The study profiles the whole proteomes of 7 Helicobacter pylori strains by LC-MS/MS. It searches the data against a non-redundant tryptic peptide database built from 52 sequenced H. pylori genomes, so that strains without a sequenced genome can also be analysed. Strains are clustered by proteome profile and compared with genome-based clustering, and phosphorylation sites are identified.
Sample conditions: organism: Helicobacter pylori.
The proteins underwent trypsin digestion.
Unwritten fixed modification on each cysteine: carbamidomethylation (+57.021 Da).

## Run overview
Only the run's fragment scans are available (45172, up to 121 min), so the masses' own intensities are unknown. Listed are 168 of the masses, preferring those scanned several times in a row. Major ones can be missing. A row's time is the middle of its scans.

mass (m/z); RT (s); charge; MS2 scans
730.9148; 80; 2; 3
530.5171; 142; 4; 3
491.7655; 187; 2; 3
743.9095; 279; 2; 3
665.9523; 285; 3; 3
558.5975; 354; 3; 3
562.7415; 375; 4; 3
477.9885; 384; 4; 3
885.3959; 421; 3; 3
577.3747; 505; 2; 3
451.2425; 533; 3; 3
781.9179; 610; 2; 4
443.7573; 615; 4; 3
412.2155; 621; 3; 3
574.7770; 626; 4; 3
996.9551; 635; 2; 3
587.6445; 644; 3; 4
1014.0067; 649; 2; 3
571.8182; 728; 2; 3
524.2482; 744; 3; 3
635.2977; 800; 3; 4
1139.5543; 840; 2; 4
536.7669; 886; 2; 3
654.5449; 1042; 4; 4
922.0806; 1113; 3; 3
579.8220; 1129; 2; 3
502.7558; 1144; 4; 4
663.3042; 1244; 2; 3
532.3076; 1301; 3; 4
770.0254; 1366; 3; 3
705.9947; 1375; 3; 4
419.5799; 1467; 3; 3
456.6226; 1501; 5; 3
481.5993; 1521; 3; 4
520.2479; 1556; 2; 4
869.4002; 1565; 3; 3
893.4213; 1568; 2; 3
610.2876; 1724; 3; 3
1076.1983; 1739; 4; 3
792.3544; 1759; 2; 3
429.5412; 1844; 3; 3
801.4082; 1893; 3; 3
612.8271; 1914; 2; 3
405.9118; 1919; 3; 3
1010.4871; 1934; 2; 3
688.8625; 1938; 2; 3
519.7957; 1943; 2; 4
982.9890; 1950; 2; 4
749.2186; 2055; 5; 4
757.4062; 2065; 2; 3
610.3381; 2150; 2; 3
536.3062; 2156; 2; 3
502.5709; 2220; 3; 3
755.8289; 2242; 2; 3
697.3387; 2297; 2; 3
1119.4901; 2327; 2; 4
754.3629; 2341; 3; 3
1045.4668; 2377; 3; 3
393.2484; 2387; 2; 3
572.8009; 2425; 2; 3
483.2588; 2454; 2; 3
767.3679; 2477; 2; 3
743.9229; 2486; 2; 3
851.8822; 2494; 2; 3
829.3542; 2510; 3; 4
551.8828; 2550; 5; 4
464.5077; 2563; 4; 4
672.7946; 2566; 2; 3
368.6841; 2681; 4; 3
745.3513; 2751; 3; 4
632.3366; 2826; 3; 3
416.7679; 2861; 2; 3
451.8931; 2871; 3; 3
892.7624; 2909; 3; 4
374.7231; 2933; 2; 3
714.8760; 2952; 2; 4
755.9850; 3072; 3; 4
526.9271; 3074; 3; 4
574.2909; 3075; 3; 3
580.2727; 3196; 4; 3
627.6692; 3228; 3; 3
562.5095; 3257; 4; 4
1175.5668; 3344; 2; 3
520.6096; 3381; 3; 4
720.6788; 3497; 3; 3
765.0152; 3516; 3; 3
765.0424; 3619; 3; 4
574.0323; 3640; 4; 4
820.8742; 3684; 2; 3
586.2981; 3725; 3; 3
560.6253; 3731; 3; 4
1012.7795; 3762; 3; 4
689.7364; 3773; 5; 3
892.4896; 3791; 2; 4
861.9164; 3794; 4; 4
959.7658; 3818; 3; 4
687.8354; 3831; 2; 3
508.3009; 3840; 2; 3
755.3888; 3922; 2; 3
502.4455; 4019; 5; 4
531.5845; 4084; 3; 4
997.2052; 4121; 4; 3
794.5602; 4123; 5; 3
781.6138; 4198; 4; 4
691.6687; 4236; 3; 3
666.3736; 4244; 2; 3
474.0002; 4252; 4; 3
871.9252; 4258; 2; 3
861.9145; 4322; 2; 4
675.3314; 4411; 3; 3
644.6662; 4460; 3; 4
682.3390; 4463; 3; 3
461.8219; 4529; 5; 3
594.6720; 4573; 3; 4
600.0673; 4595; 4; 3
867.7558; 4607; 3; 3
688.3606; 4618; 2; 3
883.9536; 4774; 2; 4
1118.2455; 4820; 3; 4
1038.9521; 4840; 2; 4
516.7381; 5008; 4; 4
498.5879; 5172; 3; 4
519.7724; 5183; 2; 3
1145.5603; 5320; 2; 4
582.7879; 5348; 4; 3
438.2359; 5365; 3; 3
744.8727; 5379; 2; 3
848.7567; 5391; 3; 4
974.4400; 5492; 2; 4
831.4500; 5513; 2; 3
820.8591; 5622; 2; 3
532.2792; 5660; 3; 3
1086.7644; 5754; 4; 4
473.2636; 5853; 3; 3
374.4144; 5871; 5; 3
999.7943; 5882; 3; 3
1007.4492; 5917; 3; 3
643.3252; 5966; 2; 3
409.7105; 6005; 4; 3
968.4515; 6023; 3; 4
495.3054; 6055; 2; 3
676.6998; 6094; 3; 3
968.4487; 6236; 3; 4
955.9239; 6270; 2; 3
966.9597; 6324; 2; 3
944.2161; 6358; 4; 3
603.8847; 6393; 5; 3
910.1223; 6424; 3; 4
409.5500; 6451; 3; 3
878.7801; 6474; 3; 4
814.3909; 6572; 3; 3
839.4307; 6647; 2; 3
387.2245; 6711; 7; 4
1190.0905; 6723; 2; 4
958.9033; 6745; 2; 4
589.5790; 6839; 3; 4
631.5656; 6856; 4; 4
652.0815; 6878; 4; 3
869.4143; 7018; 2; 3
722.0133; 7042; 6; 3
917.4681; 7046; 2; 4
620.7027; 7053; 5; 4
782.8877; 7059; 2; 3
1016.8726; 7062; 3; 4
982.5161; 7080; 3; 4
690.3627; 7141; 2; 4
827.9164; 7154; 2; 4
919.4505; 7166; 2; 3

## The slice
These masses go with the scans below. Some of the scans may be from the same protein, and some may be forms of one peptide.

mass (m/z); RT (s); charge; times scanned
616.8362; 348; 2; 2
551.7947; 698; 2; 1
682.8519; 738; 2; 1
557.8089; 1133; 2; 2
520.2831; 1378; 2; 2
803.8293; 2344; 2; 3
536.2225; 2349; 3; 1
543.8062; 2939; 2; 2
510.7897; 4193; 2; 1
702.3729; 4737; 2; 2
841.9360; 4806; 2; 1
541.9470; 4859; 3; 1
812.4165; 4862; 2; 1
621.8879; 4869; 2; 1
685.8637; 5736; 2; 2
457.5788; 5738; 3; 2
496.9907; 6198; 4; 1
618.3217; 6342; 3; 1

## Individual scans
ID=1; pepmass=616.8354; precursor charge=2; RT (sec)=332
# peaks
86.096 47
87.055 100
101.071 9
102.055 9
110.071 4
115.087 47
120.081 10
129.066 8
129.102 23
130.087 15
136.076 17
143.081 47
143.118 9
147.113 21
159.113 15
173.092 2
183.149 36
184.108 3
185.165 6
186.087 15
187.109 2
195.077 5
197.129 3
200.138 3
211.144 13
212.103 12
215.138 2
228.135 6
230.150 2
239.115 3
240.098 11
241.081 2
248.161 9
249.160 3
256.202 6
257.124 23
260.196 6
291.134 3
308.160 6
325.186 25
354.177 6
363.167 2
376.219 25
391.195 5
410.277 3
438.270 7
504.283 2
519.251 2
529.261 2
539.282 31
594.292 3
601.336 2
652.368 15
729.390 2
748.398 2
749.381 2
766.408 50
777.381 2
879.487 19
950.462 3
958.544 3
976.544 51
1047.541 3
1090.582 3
First choice: AANPINLYGATK (very high, 99%)
Identified fragments: 86.096 (immonium L/I); 87.055 (immonium N); 101.071 (internal-GA-CO); 115.087 (a2); 129.066 (internal-GA); 129.102 (y1-H2O); 130.087 (y1-NH3); 136.076 (immonium Y); 143.081 (b2); 147.113 (y1); 173.092 (internal-AT); 183.149 (internal-PI-CO); 184.108 (internal-NP-CO); 186.087 (internal-AN); 200.138 (internal-IN-CO); 211.144 (internal-PI); 212.103 (internal-NP); 228.135 (internal-IN); 230.150 (y2-H2O); 239.115 (b3-H2O); 240.098 (b3-NH3); 248.161 (y2); 257.124 (b3); 325.186 (internal-NPI); 354.177 (b4); 376.219 (y4); 391.195 (internal-NLY); 438.270 (internal-PINL); 504.283 (internal-INLY); 539.282 (y5); 601.336 (internal-PINLY); 652.368 (y6); 748.398 (y7-H2O); 749.381 (y7-NH3); 766.408 (y7); 879.487 (y8); 976.544 (y9); 1090.582 (y10)

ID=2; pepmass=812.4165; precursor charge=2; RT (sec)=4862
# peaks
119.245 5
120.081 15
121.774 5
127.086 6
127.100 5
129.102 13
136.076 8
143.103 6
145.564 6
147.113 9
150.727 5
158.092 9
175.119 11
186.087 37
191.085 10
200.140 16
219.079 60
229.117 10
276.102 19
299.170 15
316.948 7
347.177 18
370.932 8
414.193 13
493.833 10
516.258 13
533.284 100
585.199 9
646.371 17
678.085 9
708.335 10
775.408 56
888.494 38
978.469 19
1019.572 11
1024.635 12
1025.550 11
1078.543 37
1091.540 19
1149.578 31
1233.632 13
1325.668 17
First choice: NALDANHIEIPFNR (very high, 99%)
Identified fragments: 120.081 (immonium F); 158.092 (a2); 175.119 (y1); 186.087 (b2); 229.117 (internal-LD); 299.170 (b3); 414.193 (b4); 516.258 (y4-NH3); 533.284 (y4); 646.371 (y5); 775.408 (y6); 888.494 (y7); 978.469 (b9); 1025.550 (y8); 1091.540 (b10); 1325.668 (y11)

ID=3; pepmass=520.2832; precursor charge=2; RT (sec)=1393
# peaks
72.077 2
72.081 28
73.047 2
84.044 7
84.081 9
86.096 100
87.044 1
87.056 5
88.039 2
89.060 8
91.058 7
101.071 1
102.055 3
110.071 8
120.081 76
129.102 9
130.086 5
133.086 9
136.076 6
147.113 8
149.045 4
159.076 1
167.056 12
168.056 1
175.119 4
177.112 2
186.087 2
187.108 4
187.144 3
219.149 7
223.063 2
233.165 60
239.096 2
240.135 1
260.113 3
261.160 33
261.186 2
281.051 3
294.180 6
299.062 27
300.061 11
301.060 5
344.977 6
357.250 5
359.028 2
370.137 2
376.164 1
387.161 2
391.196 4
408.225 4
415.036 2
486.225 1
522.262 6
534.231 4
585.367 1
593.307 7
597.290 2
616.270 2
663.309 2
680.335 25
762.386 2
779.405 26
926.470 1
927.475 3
First choice: LFVSANNFK (very high, 99%)
Identified fragments: 72.081 (immonium V); 84.081 (immonium K-NH3); 86.096 (immonium L/I); 87.056 (immonium N); 120.081 (immonium F); 129.102 (y1-H2O); 130.086 (y1-NH3); 147.113 (y1); 159.076 (internal-SA); 186.087 (internal-AN); 187.108 (internal-VS); 233.165 (a2); 261.160 (b2); 294.180 (y2); 376.164 (internal-NNF); 387.161 (internal-SANN); 391.196 (y3-NH3); 408.225 (y3); 522.262 (y4); 593.307 (y5); 663.309 (y6-NH3); 680.335 (y6); 762.386 (y7-NH3); 779.405 (y7); 926.470 (y8)

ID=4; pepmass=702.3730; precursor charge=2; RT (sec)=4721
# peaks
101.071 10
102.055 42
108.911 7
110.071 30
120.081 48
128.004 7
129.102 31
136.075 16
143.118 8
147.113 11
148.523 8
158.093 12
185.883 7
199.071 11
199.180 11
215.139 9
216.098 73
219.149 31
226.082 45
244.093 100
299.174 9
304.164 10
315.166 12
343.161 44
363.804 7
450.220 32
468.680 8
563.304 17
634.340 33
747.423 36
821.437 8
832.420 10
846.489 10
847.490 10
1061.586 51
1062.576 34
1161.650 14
First choice: NEVSQVIALSTDK (very high, 99%)
Identified fragments: 101.071 (immonium Q); 102.055 (immonium E); 129.102 (y1-H2O); 147.113 (y1); 216.098 (a2); 226.082 (b2-H2O); 244.093 (b2); 315.166 (a3); 343.161 (b3); 450.220 (y4); 563.304 (y5); 634.340 (y6); 747.423 (y7); 846.489 (y8); 847.490 (y8 M+1); 1061.586 (y10)

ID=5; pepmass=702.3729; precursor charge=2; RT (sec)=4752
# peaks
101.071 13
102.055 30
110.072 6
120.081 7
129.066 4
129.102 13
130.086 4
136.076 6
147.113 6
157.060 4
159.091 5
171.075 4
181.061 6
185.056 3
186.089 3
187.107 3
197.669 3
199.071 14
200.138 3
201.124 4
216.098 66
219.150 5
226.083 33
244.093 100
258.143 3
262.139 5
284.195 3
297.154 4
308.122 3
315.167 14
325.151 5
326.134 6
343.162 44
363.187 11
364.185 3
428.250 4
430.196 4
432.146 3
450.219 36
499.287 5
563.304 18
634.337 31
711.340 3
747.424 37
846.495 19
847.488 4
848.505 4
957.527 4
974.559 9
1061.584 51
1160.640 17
The same precursor as scan 4. Recurring here: that scan's b3, y1, y4, y5, y6, y7, y8 and y10.
First choice: NEVSQVIALSTDK (very high, 99%)
Identified fragments: 101.071 (immonium Q); 102.055 (immonium E); 129.102 (y1-H2O); 130.086 (y1-NH3); 147.113 (y1); 187.107 (internal-VS); 201.124 (internal-LS); 216.098 (a2); 226.083 (b2-H2O); 244.093 (b2); 262.139 (y2); 284.195 (internal-VIA); 315.167 (a3); 325.151 (b3-H2O); 326.134 (b3-NH3); 343.162 (b3); 363.187 (y3); 428.250 (internal-SQVI); 430.196 (b4); 450.219 (y4); 563.304 (y5); 634.337 (y6); 747.424 (y7); 846.495 (y8); 957.527 (y9-NH3); 974.559 (y9); 1061.584 (y10); 1160.640 (y11)

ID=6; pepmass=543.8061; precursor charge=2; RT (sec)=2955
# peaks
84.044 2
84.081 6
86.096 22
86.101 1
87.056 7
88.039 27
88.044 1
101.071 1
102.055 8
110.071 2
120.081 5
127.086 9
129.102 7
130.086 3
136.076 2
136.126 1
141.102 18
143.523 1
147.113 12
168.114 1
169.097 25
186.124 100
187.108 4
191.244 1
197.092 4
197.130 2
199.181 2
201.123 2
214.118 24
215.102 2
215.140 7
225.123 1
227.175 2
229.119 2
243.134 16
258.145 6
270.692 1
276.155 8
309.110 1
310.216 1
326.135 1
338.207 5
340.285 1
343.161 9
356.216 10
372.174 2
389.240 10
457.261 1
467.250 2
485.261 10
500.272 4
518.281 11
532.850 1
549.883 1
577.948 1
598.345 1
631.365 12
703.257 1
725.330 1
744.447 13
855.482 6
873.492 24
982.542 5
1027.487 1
First choice: NVELIELEK (very high, 99%)
Identified fragments: 84.044 (immonium E-H2O); 84.081 (immonium K-NH3); 86.096 (immonium L/I); 87.056 (a1); 102.055 (immonium E); 129.102 (y1-H2O); 130.086 (y1-NH3); 147.113 (y1); 186.124 (a2); 197.092 (b2-NH3); 199.181 (internal-LI-CO); 201.123 (internal-VE-CO); 214.118 (b2); 215.140 (internal-EL-CO); 225.123 (internal-EL-H2O); 227.175 (internal-LI); 229.119 (internal-VE); 243.134 (internal-EL); 258.145 (y2-H2O); 276.155 (y2); 326.135 (b3-NH3); 338.207 (internal-ELI-H2O); 343.161 (b3); 356.216 (internal-ELI); 372.174 (internal-ELE); 389.240 (y3); 485.261 (internal-ELIE); 500.272 (y4-H2O); 518.281 (y4); 631.365 (y5); 744.447 (y6); 855.482 (y7-H2O); 873.492 (y7)

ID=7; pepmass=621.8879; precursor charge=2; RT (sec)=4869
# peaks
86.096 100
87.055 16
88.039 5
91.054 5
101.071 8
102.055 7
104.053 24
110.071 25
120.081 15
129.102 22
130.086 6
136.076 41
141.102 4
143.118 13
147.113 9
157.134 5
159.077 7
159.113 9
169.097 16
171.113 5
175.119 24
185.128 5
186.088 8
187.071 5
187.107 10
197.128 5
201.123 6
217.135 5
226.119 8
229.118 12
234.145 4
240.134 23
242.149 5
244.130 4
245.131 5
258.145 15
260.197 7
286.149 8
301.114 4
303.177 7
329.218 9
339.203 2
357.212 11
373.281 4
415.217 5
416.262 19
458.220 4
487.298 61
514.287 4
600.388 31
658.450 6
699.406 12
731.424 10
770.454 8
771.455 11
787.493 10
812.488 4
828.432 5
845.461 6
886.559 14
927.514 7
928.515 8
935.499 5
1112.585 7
First choice: VSAVVESVVILK (very high, 99%)
Identified fragments: 86.096 (immonium L/I); 102.055 (immonium E); 129.102 (y1-H2O); 130.086 (y1-NH3); 147.113 (y1); 159.113 (a2); 169.097 (b2-H2O); 187.107 (b2); 240.134 (b3-H2O); 258.145 (b3); 260.197 (y2); 329.218 (a4); 339.203 (b4-H2O); 357.212 (b4); 373.281 (y3); 415.217 (internal-VVES); 658.450 (y6); 787.493 (y7); 886.559 (y8)

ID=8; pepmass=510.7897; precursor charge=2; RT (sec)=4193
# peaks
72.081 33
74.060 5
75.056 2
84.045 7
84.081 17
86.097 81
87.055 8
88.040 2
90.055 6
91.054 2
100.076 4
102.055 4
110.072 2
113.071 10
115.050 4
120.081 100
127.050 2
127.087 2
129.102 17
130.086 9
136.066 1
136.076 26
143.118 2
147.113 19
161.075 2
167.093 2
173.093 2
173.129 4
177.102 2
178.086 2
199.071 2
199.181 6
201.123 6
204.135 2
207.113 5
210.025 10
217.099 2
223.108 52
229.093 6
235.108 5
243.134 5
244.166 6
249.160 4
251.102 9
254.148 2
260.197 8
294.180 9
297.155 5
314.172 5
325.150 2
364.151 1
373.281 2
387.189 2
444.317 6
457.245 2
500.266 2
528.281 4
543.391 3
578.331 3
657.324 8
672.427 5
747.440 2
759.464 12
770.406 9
First choice: GGFSEVALLK (very high, 99%)
Identified fragments: 72.081 (immonium V); 84.045 (immonium E-H2O); 84.081 (immonium K-NH3); 86.097 (immonium L/I); 87.055 (a2); 102.055 (immonium E); 115.050 (b2); 120.081 (immonium F); 129.102 (y1-H2O); 130.086 (y1-NH3); 147.113 (y1); 207.113 (internal-FS-CO); 217.099 (internal-FS-H2O); 235.108 (internal-FS); 260.197 (y2); 364.151 (internal-FSE); 373.281 (y3); 387.189 (internal-SEVA); 444.317 (y4); 543.391 (y5); 672.427 (y6); 759.464 (y7)
Probable second peptide in the scan: SYIEAYFK [z=2] - 251.102 (b2); 294.180 (y2); 457.245 (y3); 528.281 (y4); 657.324 (y5); 770.406 (y6)

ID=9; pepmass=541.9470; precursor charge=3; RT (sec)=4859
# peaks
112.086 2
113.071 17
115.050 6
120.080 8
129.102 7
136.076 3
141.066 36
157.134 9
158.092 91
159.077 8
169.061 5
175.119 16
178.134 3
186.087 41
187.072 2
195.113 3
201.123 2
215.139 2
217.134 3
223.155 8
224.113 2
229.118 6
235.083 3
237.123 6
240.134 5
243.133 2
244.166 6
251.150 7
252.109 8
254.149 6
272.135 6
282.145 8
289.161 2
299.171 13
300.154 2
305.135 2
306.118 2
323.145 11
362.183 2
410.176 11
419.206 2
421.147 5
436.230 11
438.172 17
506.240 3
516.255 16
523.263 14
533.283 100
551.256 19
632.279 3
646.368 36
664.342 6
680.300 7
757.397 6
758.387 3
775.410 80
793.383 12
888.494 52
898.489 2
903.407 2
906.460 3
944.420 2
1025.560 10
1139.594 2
Same neutral mass as scan 2, at another charge and at about the same time. The peaks in common include that scan's b2, b3, y1, y4, y5, y6, y7 and y8.
First choice: NALDANHIEIPFNR (very high, 99%)
Identified fragments: 112.086 (immonium R-NH3); 120.080 (immonium F); 158.092 (a2); 159.077 (internal-DA-CO); 169.061 (b2-NH3); 175.119 (y1); 186.087 (b2); 187.072 (internal-DA); 201.123 (internal-LD-CO); 215.139 (internal-IE-CO); 223.155 (internal-HI-CO); 224.113 (internal-NH-CO); 229.118 (internal-LD); 243.133 (internal-IE); 251.150 (internal-HI); 252.109 (internal-NH); 272.135 (y2-NH3); 282.145 (b3-NH3); 289.161 (y2); 299.171 (b3); 300.154 (internal-ALD); 323.145 (internal-ANH); 419.206 (y3-NH3); 436.230 (y3); 438.172 (internal-DANH); 516.255 (y4-NH3); 533.283 (y4); 646.368 (y5); 757.397 (y6-H2O); 758.387 (y6-NH3); 775.410 (y6); 888.494 (y7); 1025.560 (y8); 1139.594 (y9)

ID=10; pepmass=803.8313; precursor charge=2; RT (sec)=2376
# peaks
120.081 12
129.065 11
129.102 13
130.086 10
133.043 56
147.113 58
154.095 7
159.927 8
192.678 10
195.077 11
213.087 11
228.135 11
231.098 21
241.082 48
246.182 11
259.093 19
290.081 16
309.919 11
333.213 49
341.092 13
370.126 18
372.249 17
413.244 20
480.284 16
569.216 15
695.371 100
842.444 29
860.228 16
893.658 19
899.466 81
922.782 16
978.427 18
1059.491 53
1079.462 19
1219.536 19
First choice: EEECCGFGGTFSVK (very high, 99%)
Identified fragments: 120.081 (immonium F); 129.102 (y1-H2O); 130.086 (y1-NH3); 133.043 (immonium C(cam)); 147.113 (y1); 231.098 (a2); 241.082 (b2-H2O); 246.182 (y2); 259.093 (b2); 290.081 (internal-EC); 333.213 (y3); 370.126 (b3-H2O); 480.284 (y4); 695.371 (y7); 842.444 (y8); 899.466 (y9); 1059.491 (y10); 1219.536 (y11)

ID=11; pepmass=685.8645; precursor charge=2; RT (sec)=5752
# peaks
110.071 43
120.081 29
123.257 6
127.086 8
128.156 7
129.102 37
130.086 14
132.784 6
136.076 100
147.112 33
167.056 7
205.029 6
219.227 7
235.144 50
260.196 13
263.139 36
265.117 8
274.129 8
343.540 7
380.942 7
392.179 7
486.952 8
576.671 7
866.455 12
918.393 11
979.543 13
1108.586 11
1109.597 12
First choice: VYELSEFLDKK (high, 90%)
Identified fragments: 120.081 (immonium F); 129.102 (y1-H2O); 130.086 (y1-NH3); 136.076 (immonium Y); 147.112 (y1); 235.144 (a2); 263.139 (b2); 392.179 (b3); 866.455 (y7); 979.543 (y8); 1108.586 (y9); 1109.597 (y9 M+1)

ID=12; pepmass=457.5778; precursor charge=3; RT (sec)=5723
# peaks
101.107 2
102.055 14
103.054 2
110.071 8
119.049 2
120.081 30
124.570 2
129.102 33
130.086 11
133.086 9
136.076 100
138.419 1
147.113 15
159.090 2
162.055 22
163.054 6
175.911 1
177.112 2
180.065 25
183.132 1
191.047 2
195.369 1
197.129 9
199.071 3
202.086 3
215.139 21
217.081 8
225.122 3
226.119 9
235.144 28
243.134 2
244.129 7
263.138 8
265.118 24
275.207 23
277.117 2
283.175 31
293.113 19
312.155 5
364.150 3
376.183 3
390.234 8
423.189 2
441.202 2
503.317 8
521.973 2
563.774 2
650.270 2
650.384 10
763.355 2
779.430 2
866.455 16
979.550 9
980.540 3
Same neutral mass as scan 11, at another charge and at about the same time. Shared peaks include scan 11's b2, y1, y7 and y8.
First choice: VYELSEFLDKK (very high, 99%)
Identified fragments: 101.107 (immonium K); 102.055 (immonium E); 120.081 (immonium F); 129.102 (y1-H2O); 130.086 (y1-NH3); 136.076 (immonium Y); 147.113 (y1); 199.071 (internal-SE-H2O); 215.139 (internal-EL-CO); 217.081 (internal-SE); 225.122 (internal-EL-H2O); 235.144 (a2); 243.134 (internal-EL); 244.129 (internal-DK); 263.138 (b2); 265.118 (internal-YE-CO); 275.207 (y2); 277.117 (internal-EF); 293.113 (internal-YE); 364.150 (internal-SEF); 376.183 (internal-FLD); 390.234 (y3); 503.317 (y4); 650.384 (y5); 779.430 (y6); 866.455 (y7); 979.550 (y8)

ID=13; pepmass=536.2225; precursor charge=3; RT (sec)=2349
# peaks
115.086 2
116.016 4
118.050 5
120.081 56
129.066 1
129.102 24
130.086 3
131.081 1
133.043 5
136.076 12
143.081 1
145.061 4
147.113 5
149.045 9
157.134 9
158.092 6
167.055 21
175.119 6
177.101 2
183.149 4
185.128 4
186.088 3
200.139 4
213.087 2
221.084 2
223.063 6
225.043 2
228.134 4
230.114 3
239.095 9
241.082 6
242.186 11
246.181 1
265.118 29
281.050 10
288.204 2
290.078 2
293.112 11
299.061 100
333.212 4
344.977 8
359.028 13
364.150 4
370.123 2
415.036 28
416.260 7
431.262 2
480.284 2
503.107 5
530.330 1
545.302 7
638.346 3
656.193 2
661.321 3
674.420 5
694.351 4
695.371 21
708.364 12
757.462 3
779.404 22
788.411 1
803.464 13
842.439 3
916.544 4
Same neutral mass as scan 10, at another charge and at about the same time. The peaks in common include scan 10's y1, y2, y3, y4, y7 and y8.
First choice: EEECCGFGGTFSVK (very high, 99%)
Identified fragments: 120.081 (immonium F); 129.102 (y1-H2O); 130.086 (y1-NH3); 133.043 (immonium C(cam)); 147.113 (y1); 241.082 (b2-H2O); 246.181 (y2); 333.212 (y3); 370.123 (b3-H2O); 480.284 (y4); 638.346 (y6); 695.371 (y7); 842.439 (y8)

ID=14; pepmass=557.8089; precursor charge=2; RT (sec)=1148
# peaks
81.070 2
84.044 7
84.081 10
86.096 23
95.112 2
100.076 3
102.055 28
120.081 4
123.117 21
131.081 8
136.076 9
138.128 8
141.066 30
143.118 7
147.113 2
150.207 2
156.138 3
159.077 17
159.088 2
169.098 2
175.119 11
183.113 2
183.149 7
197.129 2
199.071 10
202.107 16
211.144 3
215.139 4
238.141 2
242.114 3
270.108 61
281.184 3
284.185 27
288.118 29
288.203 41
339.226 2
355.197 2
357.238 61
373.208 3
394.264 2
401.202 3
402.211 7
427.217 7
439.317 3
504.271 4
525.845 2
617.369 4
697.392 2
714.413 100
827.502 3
First choice: ASEIPITDIR (very high, 99%)
Identified fragments: 84.044 (immonium E-H2O); 86.096 (immonium L/I); 102.055 (immonium E); 131.081 (a2); 141.066 (b2-H2O); 159.077 (b2); 175.119 (y1); 183.149 (internal-IP-CO); 197.129 (internal-IT-H2O); 211.144 (internal-IP); 215.139 (internal-IT); 270.108 (b3-H2O); 288.118 (b3); 288.203 (y2); 373.208 (a4); 401.202 (b4); 427.217 (internal-SEIP); 504.271 (y4); 617.369 (y5); 697.392 (y6-NH3); 714.413 (y6); 827.502 (y7)

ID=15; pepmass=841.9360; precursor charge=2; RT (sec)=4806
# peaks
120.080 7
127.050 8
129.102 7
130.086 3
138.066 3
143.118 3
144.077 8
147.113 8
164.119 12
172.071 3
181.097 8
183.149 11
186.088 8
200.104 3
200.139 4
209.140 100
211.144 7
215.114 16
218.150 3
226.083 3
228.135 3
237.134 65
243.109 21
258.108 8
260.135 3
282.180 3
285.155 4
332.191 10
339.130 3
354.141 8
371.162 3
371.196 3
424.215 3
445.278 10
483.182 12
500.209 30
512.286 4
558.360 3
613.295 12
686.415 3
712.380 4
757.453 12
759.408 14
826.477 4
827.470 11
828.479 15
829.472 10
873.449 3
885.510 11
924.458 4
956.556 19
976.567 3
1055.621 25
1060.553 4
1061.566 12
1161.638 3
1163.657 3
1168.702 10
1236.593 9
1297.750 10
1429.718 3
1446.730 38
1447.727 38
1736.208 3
First choice: HVPIAEYNPLECIK (high, 90%)
Identified fragments: 129.102 (y1-H2O); 130.086 (y1-NH3); 147.113 (y1); 209.140 (a2); 237.134 (b2); 282.180 (internal-PIA); 759.408 (y6); 873.449 (y7); 924.458 (b8); 1236.593 (y10); 1446.730 (y12); 1447.727 (y12 M+1)

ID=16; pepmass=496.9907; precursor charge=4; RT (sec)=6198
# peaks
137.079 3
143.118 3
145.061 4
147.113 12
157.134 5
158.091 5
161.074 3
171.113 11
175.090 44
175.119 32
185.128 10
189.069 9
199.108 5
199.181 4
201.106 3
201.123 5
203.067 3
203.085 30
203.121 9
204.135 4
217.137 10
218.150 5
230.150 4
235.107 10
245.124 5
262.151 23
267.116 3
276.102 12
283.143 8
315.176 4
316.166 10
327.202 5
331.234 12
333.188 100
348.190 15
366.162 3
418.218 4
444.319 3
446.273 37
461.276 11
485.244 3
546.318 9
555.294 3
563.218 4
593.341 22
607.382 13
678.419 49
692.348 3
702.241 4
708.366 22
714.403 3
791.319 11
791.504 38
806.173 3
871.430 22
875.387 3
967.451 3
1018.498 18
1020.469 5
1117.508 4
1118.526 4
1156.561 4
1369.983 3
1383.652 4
First choice: MGSPTKPMHFYDFLASR (very high, 99%)
Identified fragments: 145.061 (internal-GS); 157.134 (internal-LA-CO); 158.091 (y1-NH3); 161.074 (a2); 171.113 (internal-PT-CO); 175.119 (y1); 185.128 (internal-LA); 189.069 (b2); 199.108 (internal-PT); 230.150 (internal-TK); 245.124 (y2-NH3); 262.151 (y2); 276.102 (b3); 315.176 (y3-H2O); 327.202 (internal-PTK); 333.188 (y3); 366.162 (internal-PMH); 446.273 (y4); 555.294 (internal-PTKPM); 593.341 (y5); 708.366 (y6); 791.319 (internal-PMHFYD); 871.430 (y7); 967.451 (b9); 1018.498 (y8); 1383.652 (y11)

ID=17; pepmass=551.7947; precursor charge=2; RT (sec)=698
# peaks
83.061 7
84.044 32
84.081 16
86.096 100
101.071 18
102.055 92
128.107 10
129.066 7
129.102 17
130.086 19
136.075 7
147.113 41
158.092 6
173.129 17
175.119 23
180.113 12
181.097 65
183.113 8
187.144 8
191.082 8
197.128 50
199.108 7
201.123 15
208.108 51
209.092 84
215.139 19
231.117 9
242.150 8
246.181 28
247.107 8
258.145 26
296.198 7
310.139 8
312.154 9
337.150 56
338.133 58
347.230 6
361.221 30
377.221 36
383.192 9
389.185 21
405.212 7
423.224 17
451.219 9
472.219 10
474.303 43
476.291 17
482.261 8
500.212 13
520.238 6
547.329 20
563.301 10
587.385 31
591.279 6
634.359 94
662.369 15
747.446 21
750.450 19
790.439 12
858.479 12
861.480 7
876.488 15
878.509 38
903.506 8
First choice: EPEISAVMVK (very high, 99%)
Identified fragments: 84.044 (immonium E-H2O); 84.081 (immonium K-NH3); 86.096 (immonium L/I); 102.055 (a1); 129.102 (y1-H2O); 130.086 (y1-NH3); 147.113 (y1); 173.129 (internal-IS-CO); 183.113 (internal-IS-H2O); 199.108 (a2); 201.123 (internal-IS); 209.092 (b2-H2O); 231.117 (internal-VM); 246.181 (y2); 258.145 (internal-SAV); 338.133 (b3-H2O); 377.221 (y3); 389.185 (internal-SAVM); 451.219 (b4-H2O); 476.291 (y4); 547.329 (y5); 634.359 (y6); 747.446 (y7); 858.479 (y8-H2O); 876.488 (y8)

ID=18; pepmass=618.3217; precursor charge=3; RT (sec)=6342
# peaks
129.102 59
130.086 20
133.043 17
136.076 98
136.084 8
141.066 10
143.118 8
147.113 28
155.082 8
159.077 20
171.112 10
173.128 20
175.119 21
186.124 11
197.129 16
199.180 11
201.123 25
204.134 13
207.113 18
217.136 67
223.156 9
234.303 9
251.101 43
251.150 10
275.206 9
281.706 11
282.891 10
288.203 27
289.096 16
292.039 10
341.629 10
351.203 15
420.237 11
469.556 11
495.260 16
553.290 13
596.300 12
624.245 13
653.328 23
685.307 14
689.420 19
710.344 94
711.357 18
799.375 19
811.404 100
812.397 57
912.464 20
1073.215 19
First choice: MLDNQTILITGGTGSFGK (high, 90%)
Identified fragments: 129.102 (y1-H2O); 130.086 (y1-NH3); 147.113 (y1); 186.124 (y2-H2O); 204.134 (y2); 217.136 (a2); 351.203 (y3); 495.260 (y5); 596.300 (y6); 653.328 (y7); 685.307 (b6-H2O); 710.344 (y8); 799.375 (b7-NH3); 811.404 (y9); 912.464 (b8-NH3)

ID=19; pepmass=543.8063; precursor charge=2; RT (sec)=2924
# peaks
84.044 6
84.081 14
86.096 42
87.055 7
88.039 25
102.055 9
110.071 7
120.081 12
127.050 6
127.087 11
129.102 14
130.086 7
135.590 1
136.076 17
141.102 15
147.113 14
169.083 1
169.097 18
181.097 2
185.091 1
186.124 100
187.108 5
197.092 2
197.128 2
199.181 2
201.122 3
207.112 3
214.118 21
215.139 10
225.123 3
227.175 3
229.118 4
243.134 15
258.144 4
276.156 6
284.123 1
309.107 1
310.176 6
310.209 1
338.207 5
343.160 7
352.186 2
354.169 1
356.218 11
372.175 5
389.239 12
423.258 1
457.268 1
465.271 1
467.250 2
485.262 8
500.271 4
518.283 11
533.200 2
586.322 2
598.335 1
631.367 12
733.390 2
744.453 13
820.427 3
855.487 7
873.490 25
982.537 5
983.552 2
The same precursor as scan 6. Shared peaks include scan 6's b3, y1, y2, y3, y4, y5, y6 and y7.
First choice: NVELIELEK (very high, 99%)
Identified fragments: 84.044 (immonium E-H2O); 84.081 (immonium K-NH3); 86.096 (immonium L/I); 87.055 (a1); 102.055 (immonium E); 129.102 (y1-H2O); 130.086 (y1-NH3); 147.113 (y1); 186.124 (a2); 197.092 (b2-NH3); 199.181 (internal-LI-CO); 201.122 (internal-VE-CO); 214.118 (b2); 215.139 (internal-EL-CO); 225.123 (internal-EL-H2O); 227.175 (internal-LI); 229.118 (internal-VE); 243.134 (internal-EL); 258.144 (y2-H2O); 276.156 (y2); 338.207 (internal-ELI-H2O); 343.160 (b3); 356.218 (internal-ELI); 372.175 (internal-ELE); 389.239 (y3); 485.262 (internal-ELIE); 500.271 (y4-H2O); 518.283 (y4); 631.367 (y5); 744.453 (y6); 855.487 (y7-H2O); 873.490 (y7)

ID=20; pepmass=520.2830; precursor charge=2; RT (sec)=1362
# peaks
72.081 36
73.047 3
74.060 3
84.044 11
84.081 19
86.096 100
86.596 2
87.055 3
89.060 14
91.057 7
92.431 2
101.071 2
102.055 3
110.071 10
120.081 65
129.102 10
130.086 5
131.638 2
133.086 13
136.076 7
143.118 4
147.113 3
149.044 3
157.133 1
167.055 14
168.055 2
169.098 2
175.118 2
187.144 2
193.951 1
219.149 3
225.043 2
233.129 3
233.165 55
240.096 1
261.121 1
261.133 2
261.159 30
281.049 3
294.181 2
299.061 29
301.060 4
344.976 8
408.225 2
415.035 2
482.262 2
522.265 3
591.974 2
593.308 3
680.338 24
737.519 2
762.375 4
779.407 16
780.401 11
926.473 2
Same precursor as scan 3. Shared peaks include scan 3's y1, y2, y3, y4, y5, y6, y7 and y8.
First choice: LFVSANNFK (very high, 99%)
Identified fragments: 72.081 (immonium V); 84.081 (immonium K-NH3); 86.096 (immonium L/I); 87.055 (immonium N); 120.081 (immonium F); 129.102 (y1-H2O); 130.086 (y1-NH3); 147.113 (y1); 233.165 (a2); 261.159 (b2); 294.181 (y2); 408.225 (y3); 522.265 (y4); 593.308 (y5); 680.338 (y6); 762.375 (y7-NH3); 779.407 (y7); 926.473 (y8)

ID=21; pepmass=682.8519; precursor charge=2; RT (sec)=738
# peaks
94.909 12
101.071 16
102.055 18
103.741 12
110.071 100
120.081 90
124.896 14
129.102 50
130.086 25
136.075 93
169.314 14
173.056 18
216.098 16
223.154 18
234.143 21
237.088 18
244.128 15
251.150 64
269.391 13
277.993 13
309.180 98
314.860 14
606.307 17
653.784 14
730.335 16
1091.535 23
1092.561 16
First choice: unassigned

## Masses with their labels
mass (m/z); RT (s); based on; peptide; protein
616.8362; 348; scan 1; AANPINLYGATK; pseB
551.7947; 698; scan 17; EPEISAVMVK; (Fe-S)-binding protein (A0A0J8H7M9)
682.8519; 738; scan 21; unknown; -
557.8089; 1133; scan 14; ASEIPITDIR; pseB
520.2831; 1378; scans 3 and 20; LFVSANNFK; pseB
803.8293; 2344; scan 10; EEECCGFGGTFSVK; (Fe-S)-binding protein (A0A0J8H7M9)
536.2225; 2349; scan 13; EEECCGFGGTFSVK; (Fe-S)-binding protein (A0A0J8H7M9)
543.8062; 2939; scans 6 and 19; NVELIELEK; (Fe-S)-binding protein (A0A0J8H7M9)
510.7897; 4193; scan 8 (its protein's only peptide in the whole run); GGFSEVALLK; TlyA family RNA methyltransferase (A0AB37V1B3) (rests on one peptide)
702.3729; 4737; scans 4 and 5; NEVSQVIALSTDK; a variant or close relative of pseB
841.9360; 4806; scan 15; HVPIAEYNPLECIK; pseB
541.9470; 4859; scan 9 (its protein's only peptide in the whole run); NALDANHIEIPFNR; Jhp915 (A7YMC3) (rests on one peptide)
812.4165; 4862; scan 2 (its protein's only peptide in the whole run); NALDANHIEIPFNR; Jhp915 (A7YMC3) (rests on one peptide)
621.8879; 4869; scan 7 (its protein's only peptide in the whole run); VSAVVESVVILK; Competence protein (A0A1V3A3T9) (rests on one peptide)
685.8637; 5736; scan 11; VYELSEFLDKK; (Fe-S)-binding protein (A0A0J8H7M9)
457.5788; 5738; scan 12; VYELSEFLDKK; (Fe-S)-binding protein (A0A0J8H7M9)
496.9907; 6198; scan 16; MGSPTKPMHFYDFLASR; (Fe-S)-binding protein (A0A0J8H7M9)
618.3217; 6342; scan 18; MLDNQTILITGGTGSFGK; pseB

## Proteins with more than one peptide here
- Scans 1, 3, 4, 5, 14, 15, 18 and 20: 6 peptides of UDP-N-acetylglucosamine 4,6-dehydratase (inverting) (pseB, O25511) or of its close relatives.
- Scans 6, 10, 11, 12, 13, 16, 17 and 19: 5 peptides of (Fe-S)-binding protein (AA973_00690, A0A0J8H7M9). These scans cover residues 108-118, 159-191 and 223-239 of its 242 residues.